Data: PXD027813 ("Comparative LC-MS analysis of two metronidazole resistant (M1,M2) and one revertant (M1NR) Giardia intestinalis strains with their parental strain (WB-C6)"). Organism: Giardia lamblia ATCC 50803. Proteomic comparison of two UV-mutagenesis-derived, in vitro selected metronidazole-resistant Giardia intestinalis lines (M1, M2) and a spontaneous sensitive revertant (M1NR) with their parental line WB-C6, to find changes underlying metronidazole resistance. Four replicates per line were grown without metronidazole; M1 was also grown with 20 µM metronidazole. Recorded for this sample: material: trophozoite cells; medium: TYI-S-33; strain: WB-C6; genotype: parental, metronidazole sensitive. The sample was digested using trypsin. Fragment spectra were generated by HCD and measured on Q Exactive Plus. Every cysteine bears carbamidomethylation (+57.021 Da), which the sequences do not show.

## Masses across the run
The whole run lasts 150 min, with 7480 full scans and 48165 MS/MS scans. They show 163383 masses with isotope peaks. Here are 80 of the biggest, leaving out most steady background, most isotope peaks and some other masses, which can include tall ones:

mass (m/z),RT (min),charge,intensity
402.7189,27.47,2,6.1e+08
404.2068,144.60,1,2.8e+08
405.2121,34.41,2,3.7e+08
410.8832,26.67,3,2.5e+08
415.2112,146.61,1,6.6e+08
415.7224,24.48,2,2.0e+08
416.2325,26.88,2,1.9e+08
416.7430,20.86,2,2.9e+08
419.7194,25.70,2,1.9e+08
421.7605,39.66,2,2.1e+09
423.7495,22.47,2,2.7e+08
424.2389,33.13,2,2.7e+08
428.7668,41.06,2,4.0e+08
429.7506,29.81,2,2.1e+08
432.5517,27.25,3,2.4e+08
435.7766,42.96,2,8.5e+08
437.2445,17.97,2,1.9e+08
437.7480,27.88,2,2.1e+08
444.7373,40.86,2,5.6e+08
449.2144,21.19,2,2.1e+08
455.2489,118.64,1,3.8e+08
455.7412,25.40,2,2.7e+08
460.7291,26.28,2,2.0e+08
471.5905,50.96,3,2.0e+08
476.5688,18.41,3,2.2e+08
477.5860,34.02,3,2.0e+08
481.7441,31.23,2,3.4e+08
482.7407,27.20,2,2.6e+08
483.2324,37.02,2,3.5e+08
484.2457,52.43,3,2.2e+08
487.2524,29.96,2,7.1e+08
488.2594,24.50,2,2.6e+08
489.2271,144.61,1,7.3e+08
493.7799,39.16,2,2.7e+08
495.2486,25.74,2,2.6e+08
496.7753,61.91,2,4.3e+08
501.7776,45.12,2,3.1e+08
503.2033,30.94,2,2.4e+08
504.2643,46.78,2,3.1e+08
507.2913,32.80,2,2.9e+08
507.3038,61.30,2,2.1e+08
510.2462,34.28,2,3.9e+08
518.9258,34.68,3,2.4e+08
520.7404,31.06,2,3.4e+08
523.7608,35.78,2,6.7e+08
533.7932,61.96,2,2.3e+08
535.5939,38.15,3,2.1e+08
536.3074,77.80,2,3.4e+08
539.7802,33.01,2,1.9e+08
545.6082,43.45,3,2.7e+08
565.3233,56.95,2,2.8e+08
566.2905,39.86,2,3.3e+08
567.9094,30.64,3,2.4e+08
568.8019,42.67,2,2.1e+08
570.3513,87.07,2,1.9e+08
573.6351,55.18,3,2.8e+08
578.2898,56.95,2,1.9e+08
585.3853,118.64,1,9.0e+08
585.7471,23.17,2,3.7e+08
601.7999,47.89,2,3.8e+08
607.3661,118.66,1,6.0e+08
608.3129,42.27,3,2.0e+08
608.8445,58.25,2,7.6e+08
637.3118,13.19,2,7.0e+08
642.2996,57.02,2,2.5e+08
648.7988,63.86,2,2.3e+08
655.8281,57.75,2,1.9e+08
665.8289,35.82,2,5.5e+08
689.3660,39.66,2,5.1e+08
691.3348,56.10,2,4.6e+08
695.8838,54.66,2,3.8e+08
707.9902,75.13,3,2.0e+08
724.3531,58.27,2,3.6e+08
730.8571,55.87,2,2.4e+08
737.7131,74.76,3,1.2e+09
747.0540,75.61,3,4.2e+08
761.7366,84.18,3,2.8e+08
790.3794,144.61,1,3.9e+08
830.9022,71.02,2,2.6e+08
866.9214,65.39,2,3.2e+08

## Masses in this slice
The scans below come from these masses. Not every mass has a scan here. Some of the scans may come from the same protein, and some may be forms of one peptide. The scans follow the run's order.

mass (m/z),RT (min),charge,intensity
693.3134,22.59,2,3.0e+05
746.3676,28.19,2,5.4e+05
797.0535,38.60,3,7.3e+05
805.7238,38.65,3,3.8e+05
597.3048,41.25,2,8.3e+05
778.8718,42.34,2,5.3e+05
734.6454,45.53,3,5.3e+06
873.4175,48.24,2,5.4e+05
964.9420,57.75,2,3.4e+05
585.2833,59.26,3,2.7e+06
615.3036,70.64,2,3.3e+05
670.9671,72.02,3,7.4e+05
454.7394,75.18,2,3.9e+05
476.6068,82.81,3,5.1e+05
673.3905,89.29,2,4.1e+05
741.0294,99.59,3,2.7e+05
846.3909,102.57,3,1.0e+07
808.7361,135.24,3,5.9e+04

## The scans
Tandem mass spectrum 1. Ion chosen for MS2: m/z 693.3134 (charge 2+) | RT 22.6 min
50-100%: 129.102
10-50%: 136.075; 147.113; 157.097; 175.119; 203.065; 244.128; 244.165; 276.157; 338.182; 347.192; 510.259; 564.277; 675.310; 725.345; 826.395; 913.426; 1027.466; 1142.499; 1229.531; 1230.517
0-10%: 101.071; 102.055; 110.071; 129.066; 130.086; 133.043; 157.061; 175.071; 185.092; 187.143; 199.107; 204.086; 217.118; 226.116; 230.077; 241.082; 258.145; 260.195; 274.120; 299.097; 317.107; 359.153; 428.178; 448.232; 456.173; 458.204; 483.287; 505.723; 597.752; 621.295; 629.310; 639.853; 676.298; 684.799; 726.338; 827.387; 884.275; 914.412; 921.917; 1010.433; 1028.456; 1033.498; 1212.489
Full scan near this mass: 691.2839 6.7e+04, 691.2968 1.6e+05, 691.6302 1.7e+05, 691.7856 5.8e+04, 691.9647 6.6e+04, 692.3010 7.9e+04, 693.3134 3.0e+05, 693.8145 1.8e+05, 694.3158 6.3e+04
Identified fragments: 147.113: y1 +K, 276.157: y2 +E, 347.192: y3 +A, 510.259: y4 +Y, 725.345: y6 +SQ, 826.395: y7 +T, 913.426: y8 +S, 1027.466: y9 +N, 1142.499: y10 +D, 1229.531: y11 +S, 157.097: b2 +GV, 244.128: b3 +S, 359.153: b4 +D, 130.086: y1-NH3, 258.145: y2-H2O, 621.295: y5-NH3, 1010.433: y9-NH3, 505.723: y9-NH3++, 1212.489: y11-NH3, 226.116: b3-H2O, 456.173: b5-NH3, 129.102: a2, 684.799: precursor-NH3++, 175.071: int SD-CO, 203.065: int SD, 230.077: int DN, 299.097: int SDN-H2O, 317.107: int SDN, 101.071: Imm-Q, 102.055: Imm-E, 136.075: Imm-Y
Possible identities:
* GVSDNSTSQYAEK, probability 0.99

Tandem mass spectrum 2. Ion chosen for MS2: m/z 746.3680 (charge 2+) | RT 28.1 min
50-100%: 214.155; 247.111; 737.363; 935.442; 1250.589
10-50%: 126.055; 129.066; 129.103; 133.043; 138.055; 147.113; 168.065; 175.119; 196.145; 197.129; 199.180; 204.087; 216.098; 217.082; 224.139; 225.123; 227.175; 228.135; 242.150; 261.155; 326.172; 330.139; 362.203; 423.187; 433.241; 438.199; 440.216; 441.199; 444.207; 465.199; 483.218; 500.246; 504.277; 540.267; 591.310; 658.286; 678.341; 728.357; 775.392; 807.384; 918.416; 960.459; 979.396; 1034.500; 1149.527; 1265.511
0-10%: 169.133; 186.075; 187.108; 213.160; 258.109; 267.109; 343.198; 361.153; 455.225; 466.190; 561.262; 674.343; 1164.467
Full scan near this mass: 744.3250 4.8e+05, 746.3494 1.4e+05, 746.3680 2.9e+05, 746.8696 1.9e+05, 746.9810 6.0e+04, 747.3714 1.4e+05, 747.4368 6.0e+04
Identified fragments: 147.113: y1 +K, 261.155: y2 +N, 362.203: y3 +T, 433.241: y4 +A, 504.277: y5 +A, 591.310: y6 +S, 678.341: y7 +S, 807.384: y8 +E, 935.442: y9 +Q, 1034.500: y10 +V, 1149.527: y11 +D, 1250.589: y12 +T, 242.150: b2 +QI, 343.198: b3 +T, 129.103: y1-H2O, 918.416: y9-NH3, 224.139: b2-H2O, 225.123: b2-NH3, 326.172: b3-NH3, 440.216: b4-H2O, 441.199: b4-NH3, 540.267: b5-NH3, 214.155: a2, 737.363: precursor-H2O++, 216.098: int TN, 217.082: int TD, 228.135: int VQ, 258.109: int QE, 444.207: int TDVQ
Possible identities:
* QITDVQESSAATNK, probability 0.99

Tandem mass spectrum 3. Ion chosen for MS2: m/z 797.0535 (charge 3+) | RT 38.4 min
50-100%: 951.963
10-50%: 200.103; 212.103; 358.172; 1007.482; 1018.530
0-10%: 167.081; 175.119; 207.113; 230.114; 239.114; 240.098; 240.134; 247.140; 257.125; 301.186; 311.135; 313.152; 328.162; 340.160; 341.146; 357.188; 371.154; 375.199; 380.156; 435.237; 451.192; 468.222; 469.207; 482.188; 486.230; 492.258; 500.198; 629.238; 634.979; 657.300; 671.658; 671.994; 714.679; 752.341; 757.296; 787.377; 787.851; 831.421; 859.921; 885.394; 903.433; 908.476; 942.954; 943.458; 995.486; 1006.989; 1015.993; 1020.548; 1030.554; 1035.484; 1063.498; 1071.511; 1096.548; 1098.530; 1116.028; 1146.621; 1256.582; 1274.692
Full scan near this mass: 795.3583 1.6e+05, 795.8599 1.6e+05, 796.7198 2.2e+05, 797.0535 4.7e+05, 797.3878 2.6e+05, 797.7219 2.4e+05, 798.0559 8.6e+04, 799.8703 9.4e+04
Identified fragments: 175.119: y1 +R, 435.237: y3 +PY, 492.258: y4 +G, 1018.530: y9, 1146.621: y10 +K, 1274.692: y11 +Q, 859.921: y15++, 903.433: y16++ +S, 951.963: y17++ +P, 1015.993: y18++ +Q, 230.114: b3 +GTA, 358.172: b4 +Q, 486.230: b5 +Q, 942.954: y17-H2O++, 943.458: y17-NH3++, 1006.989: y18-H2O++, 1007.482: y18-NH3++, 1071.511: y19-NH3++, 212.103: b3-H2O, 340.160: b4-H2O, 341.146: b4-NH3, 468.222: b5-H2O, 469.207: b5-NH3, 200.103: int AQ, 257.125: int QQ, 313.152: int QPS, 328.162: int AQQ, 371.154: int PSGE, 500.198: int PSGEE, 629.238: int PSGEEE
Possible identities:
* GTAQQPSGEEEQKPTSQLGPYR via the M+1 peak, probability 0.99

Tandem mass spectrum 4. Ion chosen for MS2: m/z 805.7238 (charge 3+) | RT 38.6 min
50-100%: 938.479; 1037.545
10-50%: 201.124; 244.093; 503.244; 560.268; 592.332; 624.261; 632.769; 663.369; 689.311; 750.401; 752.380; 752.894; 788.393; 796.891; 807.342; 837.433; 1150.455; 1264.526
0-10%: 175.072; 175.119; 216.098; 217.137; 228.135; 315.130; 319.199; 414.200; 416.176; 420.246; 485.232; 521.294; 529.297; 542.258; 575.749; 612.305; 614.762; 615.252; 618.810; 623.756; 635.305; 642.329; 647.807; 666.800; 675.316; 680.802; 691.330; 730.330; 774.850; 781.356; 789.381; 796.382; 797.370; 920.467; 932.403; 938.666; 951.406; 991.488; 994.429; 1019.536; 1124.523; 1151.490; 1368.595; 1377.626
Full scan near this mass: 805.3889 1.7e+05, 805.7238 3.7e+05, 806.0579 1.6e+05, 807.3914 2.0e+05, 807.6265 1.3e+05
Identified fragments: 319.199: y3 +ATK, 420.246: y4 +T, 521.294: y5 +T, 592.332: y6 +A, 663.369: y7 +A, 750.401: y8 +S, 837.433: y9 +S, 938.479: y10 +T, 1037.545: y11 +V, 175.072: b2 +SS, 575.749: b11++, 1264.526: b12 +N, 632.769: b12++, 1377.626: b13 +I, 689.311: b13++, 920.467: y10-H2O, 1019.536: y11-H2O, 244.093: b3-H2O, 315.130: b4-H2O, 416.176: b5-H2O, 624.261: b12-NH3++, 680.802: b13-NH3++, 730.330: b14-NH3++, 201.124: int VT, 216.098: int TN, 228.135: int NI
Possible identities:
* SSSATTNKEDENIVTSSAATTATK via the M+1 peak, probability 0.99

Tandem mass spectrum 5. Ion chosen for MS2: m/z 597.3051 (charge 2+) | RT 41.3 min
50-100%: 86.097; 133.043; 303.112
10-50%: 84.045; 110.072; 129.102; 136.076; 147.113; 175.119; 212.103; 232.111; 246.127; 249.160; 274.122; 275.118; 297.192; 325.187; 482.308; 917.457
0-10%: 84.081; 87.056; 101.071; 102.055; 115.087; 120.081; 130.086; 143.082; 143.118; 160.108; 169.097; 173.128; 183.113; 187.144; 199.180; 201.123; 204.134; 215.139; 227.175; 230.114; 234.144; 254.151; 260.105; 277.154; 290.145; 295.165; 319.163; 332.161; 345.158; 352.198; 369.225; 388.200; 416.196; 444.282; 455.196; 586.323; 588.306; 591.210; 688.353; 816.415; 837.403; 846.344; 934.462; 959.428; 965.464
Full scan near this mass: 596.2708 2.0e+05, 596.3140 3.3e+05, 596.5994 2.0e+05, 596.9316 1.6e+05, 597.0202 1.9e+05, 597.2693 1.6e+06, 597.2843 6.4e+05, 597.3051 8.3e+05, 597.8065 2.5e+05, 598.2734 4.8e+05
Identified fragments: 147.113: y1 +K, 234.144: y2 +S, 444.282: y4 +PL, 688.353: y6 +DE, 816.415: y7 +Q, 917.457: y8 +T, 277.154: b2 +YL, 129.102: y1-H2O, 130.086: y1-NH3, 249.160: a2, 588.306: precursor-H2O++, 84.045: Imm-E-H2O, 84.081: Imm-K-NH3, 86.097: Imm-L/I, 101.071: Imm-Q, 102.055: Imm-E, 136.076: Imm-Y
Possible identities:
* YLTQDEPLSK, probability 0.99

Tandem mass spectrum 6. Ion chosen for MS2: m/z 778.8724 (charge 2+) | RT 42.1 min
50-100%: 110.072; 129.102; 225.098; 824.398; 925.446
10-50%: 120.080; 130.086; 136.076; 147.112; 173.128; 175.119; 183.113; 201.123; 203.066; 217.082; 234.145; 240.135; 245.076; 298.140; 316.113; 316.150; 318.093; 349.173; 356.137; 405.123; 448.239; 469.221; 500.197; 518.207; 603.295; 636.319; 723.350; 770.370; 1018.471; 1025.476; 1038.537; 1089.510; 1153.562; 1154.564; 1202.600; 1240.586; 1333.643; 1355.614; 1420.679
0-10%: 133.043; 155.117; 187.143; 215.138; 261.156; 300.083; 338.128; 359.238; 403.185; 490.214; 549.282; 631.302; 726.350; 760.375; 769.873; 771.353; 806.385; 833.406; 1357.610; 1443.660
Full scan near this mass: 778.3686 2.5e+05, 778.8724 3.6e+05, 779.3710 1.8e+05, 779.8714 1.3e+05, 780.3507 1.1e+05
Identified fragments: 147.112: y1 +K, 234.145: y2 +S, 349.173: y3 +D, 448.239: y4 +V, 549.282: y5 +T, 636.319: y6 +S, 723.350: y7 +S, 824.398: y8 +T, 925.446: y9 +T, 1038.537: y10 +L, 1153.562: y11 +D, 1240.586: y12 +S, 1355.614: y13 +D, 201.123: b2 +LS, 316.150: b3 +D, 403.185: b4 +S, 518.207: b5 +D, 129.102: y1-H2O, 130.086: y1-NH3, 806.385: y8-H2O, 183.113: b2-H2O, 298.140: b3-H2O, 500.197: b5-H2O, 173.128: a2, 490.214: a5, 187.143: int LT-CO, 203.066: int SD, 215.138: int LT, 300.083: int DSD-H2O, 318.093: int DSD, 405.123: int SDSD, 1154.564: y11 iso1
Possible identities:
* LSDSDLTTSSTVDSK via the M+1 peak, probability 0.99

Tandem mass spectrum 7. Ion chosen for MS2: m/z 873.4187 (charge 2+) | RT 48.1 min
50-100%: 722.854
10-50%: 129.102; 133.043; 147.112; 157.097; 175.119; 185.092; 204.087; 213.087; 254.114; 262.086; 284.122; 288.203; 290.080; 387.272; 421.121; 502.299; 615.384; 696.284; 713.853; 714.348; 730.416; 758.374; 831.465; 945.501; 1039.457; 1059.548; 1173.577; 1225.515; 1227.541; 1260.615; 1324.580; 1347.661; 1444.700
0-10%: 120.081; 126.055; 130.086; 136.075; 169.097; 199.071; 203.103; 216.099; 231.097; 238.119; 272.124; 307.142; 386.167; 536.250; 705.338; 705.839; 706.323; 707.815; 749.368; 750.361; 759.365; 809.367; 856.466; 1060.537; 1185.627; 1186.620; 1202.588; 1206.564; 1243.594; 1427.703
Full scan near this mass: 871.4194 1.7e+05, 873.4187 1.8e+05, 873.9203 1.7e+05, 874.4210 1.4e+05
Identified fragments: 175.119: y1 +R, 288.203: y2 +I, 387.272: y3 +V, 502.299: y4 +D, 615.384: y5 +I, 730.416: y6 +D, 831.465: y7 +T, 945.501: y8 +N, 1059.548: y9 +N, 1173.577: y10 +N, 1260.615: y11 +S, 1347.661: y12 +S, 1444.700: y13 +P, 722.854: y13++, 758.374: y14++ +A, 231.097: b2 +ET, 1243.594: y11-NH3, 1427.703: y13-NH3, 713.853: y13-H2O++, 714.348: y13-NH3++, 749.368: y14-H2O++, 213.087: b2-H2O, 284.122: b3-H2O, 203.103: a2, 157.097: int PS-CO, 169.097: int AP, 185.092: int PS, 216.099: int NT, 254.114: int PSS-H2O, 272.124: int PSS, 386.167: int PSSN
Possible identities:
* ETAPSSNNNTDIDVIR, probability 0.99

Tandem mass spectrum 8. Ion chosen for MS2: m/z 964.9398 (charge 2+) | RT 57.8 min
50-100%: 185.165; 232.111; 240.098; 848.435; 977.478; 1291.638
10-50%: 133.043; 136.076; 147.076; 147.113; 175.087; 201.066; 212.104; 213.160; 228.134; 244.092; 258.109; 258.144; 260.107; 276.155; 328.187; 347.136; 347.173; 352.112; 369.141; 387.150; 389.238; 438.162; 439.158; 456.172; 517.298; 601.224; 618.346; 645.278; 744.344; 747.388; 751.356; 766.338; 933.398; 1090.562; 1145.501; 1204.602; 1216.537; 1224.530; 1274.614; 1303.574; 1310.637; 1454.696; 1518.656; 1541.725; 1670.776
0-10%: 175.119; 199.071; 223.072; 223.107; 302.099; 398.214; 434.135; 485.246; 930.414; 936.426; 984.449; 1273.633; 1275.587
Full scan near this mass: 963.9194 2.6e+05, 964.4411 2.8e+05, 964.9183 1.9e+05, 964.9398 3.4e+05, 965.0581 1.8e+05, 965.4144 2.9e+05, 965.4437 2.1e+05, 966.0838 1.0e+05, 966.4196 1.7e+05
Identified fragments: 147.113: y1 +K, 276.155: y2 +E, 389.238: y3 +L, 517.298: y4 +Q, 618.346: y5 +T, 747.388: y6 +E, 848.435: y7 +T, 977.478: y8 +E, 1090.562: y9 +L, 1204.602: y10 +N, 1291.638: y11 +S, 1454.696: y12 +Y, 1541.725: y13 +S, 1670.776: y14 +E, 258.109: b2 +EQ, 387.150: b3 +E, 258.144: y2-H2O, 1273.633: y11-H2O, 1274.614: y11-NH3, 240.098: b2-H2O, 369.141: b3-H2O, 456.172: b4-H2O, 933.398: b8-H2O, 228.134: int NL, 136.076: Imm-Y
Possible identities:
* EQESYSNLETETQLEK via the M+1 peak, probability 0.99

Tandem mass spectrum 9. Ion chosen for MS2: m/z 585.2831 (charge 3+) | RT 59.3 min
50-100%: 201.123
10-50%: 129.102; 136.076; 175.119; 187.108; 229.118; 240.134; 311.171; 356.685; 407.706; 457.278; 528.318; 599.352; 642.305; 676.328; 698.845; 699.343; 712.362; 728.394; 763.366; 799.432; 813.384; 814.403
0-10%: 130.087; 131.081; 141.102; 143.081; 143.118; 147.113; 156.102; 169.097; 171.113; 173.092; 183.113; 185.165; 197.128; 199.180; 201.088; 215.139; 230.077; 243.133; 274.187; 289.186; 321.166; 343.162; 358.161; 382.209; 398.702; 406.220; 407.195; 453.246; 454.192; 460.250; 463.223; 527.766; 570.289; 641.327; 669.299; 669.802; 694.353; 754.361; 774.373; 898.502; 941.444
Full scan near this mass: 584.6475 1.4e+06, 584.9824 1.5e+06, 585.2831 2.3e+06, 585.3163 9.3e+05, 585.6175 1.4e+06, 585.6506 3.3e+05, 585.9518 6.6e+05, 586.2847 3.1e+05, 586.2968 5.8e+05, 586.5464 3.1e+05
Identified fragments: 175.119: y1 +R, 274.187: y2 +V, 460.250: y4 +GE, 676.328: y6 +SE, 407.195: y7++ +H, 527.766: y9++ +LQ, 642.305: y11++ +ND, 698.845: y12++ +L, 763.366: y13++ +E, 229.118: b2 +DI, 358.161: b3 +E, 941.444: b8, 754.361: y13-H2O++, 201.123: a2, 343.162: int LND, 699.343: y12++ iso1
Possible identities:
* DIELNDLQHSEGEVR, probability 0.99

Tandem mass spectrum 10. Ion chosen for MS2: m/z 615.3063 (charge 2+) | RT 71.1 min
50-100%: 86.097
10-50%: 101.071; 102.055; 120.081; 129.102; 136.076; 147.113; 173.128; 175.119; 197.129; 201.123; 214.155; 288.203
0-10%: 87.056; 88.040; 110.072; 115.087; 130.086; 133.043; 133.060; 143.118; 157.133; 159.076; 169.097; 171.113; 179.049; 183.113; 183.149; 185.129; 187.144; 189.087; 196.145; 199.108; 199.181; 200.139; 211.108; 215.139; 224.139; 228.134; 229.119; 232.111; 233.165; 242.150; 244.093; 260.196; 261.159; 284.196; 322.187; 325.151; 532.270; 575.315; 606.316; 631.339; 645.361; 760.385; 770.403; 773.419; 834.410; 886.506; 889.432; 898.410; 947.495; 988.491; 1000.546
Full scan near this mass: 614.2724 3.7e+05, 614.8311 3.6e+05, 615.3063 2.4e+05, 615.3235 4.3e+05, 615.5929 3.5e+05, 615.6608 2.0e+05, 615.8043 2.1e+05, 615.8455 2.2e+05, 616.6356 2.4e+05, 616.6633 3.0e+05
Identified fragments: 147.113: y1 +K, 260.196: y2 +L, 770.403: y6, 129.102: y1-H2O, 130.086: y1-NH3, 88.040: a1, 86.097: Imm-L/I, 102.055: Imm-E, 120.081: Imm-F, 136.076: Imm-Y
Possible identities:
* DGTSVAFYELK, probability 0.90

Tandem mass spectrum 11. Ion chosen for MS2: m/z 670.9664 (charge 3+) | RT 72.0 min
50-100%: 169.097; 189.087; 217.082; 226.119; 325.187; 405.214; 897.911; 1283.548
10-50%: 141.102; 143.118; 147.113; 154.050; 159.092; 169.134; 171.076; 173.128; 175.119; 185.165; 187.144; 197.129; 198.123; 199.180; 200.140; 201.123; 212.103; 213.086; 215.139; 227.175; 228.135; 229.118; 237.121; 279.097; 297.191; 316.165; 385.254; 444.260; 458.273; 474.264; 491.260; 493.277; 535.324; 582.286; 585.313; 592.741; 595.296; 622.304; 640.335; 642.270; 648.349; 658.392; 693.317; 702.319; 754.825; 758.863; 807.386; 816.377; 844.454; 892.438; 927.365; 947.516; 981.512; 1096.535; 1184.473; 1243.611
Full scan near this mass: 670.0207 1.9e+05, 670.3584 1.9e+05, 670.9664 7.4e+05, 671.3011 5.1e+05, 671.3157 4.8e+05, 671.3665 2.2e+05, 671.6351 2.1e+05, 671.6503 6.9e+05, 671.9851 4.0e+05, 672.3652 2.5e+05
Identified fragments: 175.119: y1 +R, 458.273: y4 +PSV, 658.392: y6 +SL, 844.454: y8 +GE, 981.512: y9 +H, 491.260: y9++, 1096.535: y10 +D, 1243.611: y11 +F, 622.304: y11++, 702.319: y12++ +C, 758.863: y13++ +L, 816.377: y14++ +D, 897.911: y15++ +Y, 217.082: b2 +SE, 693.317: y12-H2O++, 189.087: a2
Possible identities:
* SEYDLCFDHGESLPSVR, probability 0.99

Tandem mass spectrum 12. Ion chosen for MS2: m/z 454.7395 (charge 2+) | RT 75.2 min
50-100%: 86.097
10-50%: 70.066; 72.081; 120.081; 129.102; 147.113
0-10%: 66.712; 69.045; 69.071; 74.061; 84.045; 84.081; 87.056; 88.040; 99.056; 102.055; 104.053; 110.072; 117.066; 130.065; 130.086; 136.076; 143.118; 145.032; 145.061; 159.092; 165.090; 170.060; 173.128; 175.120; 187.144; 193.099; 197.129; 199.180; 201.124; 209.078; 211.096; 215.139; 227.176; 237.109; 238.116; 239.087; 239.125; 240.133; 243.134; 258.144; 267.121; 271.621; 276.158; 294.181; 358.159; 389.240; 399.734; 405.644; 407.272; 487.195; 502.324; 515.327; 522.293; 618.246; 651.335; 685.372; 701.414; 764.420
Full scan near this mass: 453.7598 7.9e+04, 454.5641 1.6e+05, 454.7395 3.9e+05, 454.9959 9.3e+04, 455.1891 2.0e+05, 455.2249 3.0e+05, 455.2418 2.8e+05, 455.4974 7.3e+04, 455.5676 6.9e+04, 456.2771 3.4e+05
Identified fragments: 147.113: y1 +K, 294.181: y2 +F, 522.293: y4 +DL, 651.335: y5 +E, 764.420: y6 +I, 145.061: b2 +GS, 258.144: b3 +I, 129.102: y1-H2O, 130.086: y1-NH3, 240.133: b3-H2O, 117.066: a2, 173.128: int SI-CO, 201.124: int SI, 215.139: int IE-CO, 243.134: int IE, 358.159: int IED, 84.045: Imm-E-H2O, 84.081: Imm-K-NH3, 86.097: Imm-L/I, 88.040: Imm-D, 102.055: Imm-E, 120.081: Imm-F
Possible identities:
* GSIEDLFK, probability 0.99

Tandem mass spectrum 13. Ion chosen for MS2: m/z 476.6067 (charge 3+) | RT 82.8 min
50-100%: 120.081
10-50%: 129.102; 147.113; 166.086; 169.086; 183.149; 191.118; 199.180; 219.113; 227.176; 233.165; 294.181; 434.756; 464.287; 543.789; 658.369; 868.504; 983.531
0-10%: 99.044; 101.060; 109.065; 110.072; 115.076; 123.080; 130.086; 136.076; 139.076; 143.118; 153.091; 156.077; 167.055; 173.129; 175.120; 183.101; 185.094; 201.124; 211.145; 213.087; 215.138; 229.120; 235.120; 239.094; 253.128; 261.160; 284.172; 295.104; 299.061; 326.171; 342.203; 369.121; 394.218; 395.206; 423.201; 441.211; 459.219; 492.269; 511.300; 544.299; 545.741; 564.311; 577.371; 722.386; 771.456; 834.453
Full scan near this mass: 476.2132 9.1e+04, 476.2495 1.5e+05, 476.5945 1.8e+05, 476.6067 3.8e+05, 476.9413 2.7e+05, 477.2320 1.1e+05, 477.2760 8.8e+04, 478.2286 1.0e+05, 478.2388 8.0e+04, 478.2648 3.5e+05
Identified fragments: 147.113: y1 +K, 284.172: y2 +H, 511.300: y4 +VQ, 658.369: y5 +F, 771.456: y6 +L, 868.504: y7 +P, 434.756: y7++, 983.531: y8 +D, 492.269: y8++, 219.113: b2 +AF, 129.102: y1-H2O, 130.086: y1-NH3, 394.218: y3-H2O, 395.206: y3-NH3, 191.118: a2, 183.149: int PL-CO, 185.094: int DP-CO, 199.180: int II-CO, 201.124: int ID-CO, 211.145: int PL, 213.087: int DP, 227.176: int II, 229.120: int ID, 233.165: int FI-CO, 261.160: int FI, 326.171: int IDP, 342.203: int IID, 110.072: Imm-H, 120.081: Imm-F
Possible identities:
* AFIIDPLFVQHK, probability 0.99

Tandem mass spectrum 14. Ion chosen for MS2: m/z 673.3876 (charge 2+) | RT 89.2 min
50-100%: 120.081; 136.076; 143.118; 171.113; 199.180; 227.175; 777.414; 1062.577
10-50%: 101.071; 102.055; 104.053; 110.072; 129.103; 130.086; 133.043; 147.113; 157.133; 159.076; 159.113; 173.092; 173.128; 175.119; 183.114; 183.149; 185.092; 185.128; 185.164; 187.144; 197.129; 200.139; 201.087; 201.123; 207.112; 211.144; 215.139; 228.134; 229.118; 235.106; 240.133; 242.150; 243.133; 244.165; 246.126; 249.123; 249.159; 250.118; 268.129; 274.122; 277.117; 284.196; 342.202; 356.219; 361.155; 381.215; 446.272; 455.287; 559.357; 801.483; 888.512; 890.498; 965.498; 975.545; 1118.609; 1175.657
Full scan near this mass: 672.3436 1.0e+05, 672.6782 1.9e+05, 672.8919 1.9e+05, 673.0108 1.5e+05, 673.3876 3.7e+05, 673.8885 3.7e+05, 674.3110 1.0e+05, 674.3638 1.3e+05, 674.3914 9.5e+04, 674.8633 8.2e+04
Identified fragments: 175.119: y1 +R, 446.272: y4 +SAL, 559.357: y5 +I, 801.483: y7 +EL, 888.512: y8 +S, 975.545: y9 +S, 1062.577: y10 +S, 1175.657: y11 +L, 171.113: b2 +GI, 284.196: b3 +L, 143.118: a2, 356.219: int ELI, 102.055: Imm-E
Possible identities:
* GILSSSELISALR, probability 0.99

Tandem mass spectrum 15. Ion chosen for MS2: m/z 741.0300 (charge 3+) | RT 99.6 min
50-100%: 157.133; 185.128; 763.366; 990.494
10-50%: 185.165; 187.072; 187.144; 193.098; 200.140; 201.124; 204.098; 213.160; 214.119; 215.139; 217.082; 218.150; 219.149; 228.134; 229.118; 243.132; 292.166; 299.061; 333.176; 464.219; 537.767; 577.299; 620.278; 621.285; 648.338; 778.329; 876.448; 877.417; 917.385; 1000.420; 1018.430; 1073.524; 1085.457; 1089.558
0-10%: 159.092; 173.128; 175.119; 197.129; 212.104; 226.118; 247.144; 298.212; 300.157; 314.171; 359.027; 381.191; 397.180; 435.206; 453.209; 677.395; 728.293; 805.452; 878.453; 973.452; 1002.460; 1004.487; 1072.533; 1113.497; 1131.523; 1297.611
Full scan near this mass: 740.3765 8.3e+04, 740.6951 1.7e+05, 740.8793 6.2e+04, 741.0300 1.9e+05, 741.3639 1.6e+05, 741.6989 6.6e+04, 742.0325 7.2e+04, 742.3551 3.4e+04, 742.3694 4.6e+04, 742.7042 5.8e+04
Identified fragments: 218.150: y2 +AK, 333.176: y3 +D, 464.219: y4 +M, 577.299: y5 +L, 648.338: y6 +A, 763.366: y7 +D, 876.448: y8 +I, 990.494: y9 +N, 1089.558: y10 +V, 185.128: b2 +AL, 314.171: b3 +E, 917.385: b9, 1018.430: b10 +T, 1131.523: b11 +L, 200.140: y2-H2O, 201.124: y2-NH3, 1072.533: y10-NH3, 1000.420: b10-H2O, 1113.497: b11-H2O, 157.133: a2, 185.165: int LV-CO, 187.072: int DA, 187.144: int TL-CO, 197.129: int TL-H2O, 213.160: int LV, 214.119: int VN, 215.139: int TL, 217.082: int ES, 228.134: int NI, 229.118: int ID, 243.132: int LE, 300.157: int IDA
Possible identities:
* ALESNTDADTLVNIDALMDAK via the M+1 peak, probability 0.99

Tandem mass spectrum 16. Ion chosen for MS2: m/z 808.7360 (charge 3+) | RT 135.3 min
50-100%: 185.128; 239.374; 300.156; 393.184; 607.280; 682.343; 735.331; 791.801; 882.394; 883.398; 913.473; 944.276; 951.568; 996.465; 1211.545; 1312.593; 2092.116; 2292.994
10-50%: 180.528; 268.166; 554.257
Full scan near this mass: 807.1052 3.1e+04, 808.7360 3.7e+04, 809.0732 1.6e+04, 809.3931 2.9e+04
Identified fragments: 393.184: y3 +MDK, 607.280: y5 +DV, 1211.545: y10, 1312.593: y11 +T, 268.166: b3-H2O, 300.156: int IGE
Possible identities:
* ATIGEIVSDILTSQNFQDVMDK, probability 0.90

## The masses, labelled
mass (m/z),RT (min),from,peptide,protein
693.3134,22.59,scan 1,GVSDNSTSQYAEK,Uncharacterized protein (A8B594)
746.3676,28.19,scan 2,QITDVQESSAATNK,Uncharacterized protein (A8B8J4)
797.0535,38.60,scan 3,GTAQQPSGEEEQKPTSQLGPYR via the M+1 peak,Uncharacterized protein (A8B594)
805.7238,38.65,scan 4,SSSATTNKEDENIVTSSAATTATK via the M+1 peak,Uncharacterized protein (A8B594)
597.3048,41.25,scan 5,YLTQDEPLSK,Uncharacterized protein (A8B594)
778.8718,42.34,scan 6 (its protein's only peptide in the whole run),LSDSDLTTSSTVDSK via the M+1 peak,E3 ubiquitin protein ligase (A0A644F2N5) (rests on one peptide)
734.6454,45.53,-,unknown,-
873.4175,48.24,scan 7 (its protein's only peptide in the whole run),ETAPSSNNNTDIDVIR,Kinesin-5 (A8BH36) (rests on one peptide)
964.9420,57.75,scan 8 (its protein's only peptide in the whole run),EQESYSNLETETQLEK via the M+1 peak,E3 ubiquitin protein ligase (A0A644F2N5) (rests on one peptide)
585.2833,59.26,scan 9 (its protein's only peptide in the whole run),DIELNDLQHSEGEVR,Nucleolar protein 16 (A8B8Z8) (rests on one peptide)
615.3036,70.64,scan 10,DGTSVAFYELK,Uncharacterized protein (A8B8J4)
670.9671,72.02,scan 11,SEYDLCFDHGESLPSVR,Uncharacterized protein (A8B594)
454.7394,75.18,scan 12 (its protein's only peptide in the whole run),GSIEDLFK,E3 ubiquitin protein ligase (A0A644F2N5) (rests on one peptide)
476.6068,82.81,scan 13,AFIIDPLFVQHK,Uncharacterized protein (A8B594)
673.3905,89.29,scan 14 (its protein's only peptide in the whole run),GILSSSELISALR,Uncharacterized protein (A8BHR4) (rests on one peptide)
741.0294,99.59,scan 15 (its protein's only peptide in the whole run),ALESNTDADTLVNIDALMDAK via the M+1 peak,Nucleolar protein 16 (A8B8Z8) (rests on one peptide)
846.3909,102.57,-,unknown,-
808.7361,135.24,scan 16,ATIGEIVSDILTSQNFQDVMDK,Uncharacterized protein (A8B594)

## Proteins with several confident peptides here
- Scans 1, 3, 4, 5, 11, 13 and 16: 7 peptides of Uncharacterized protein (GL50803_005186, A8B594). These scans cover residues 522-533, 755-771, 919-928, 963-1008, 1171-1183 and 1726-1747 of its 1826 residues.
- Scans 2 and 10: 2 peptides of Uncharacterized protein (GL50803_0011321, A8B8J4). These scans cover residues 76-86 and 1268-1281 of its 1552 residues.
- Scans 6, 8 and 12: 3 peptides of E3 ubiquitin protein ligase (GL50803_0095918, A0A644F2N5). These scans cover residues 4-11, 339-353 and 584-599 of its 664 residues.
- Scans 9 and 15: 2 peptides of Nucleolar protein 16 (GL50803_008002, A8B8Z8). These scans cover residues 135-149 and 178-198 of its 237 residues.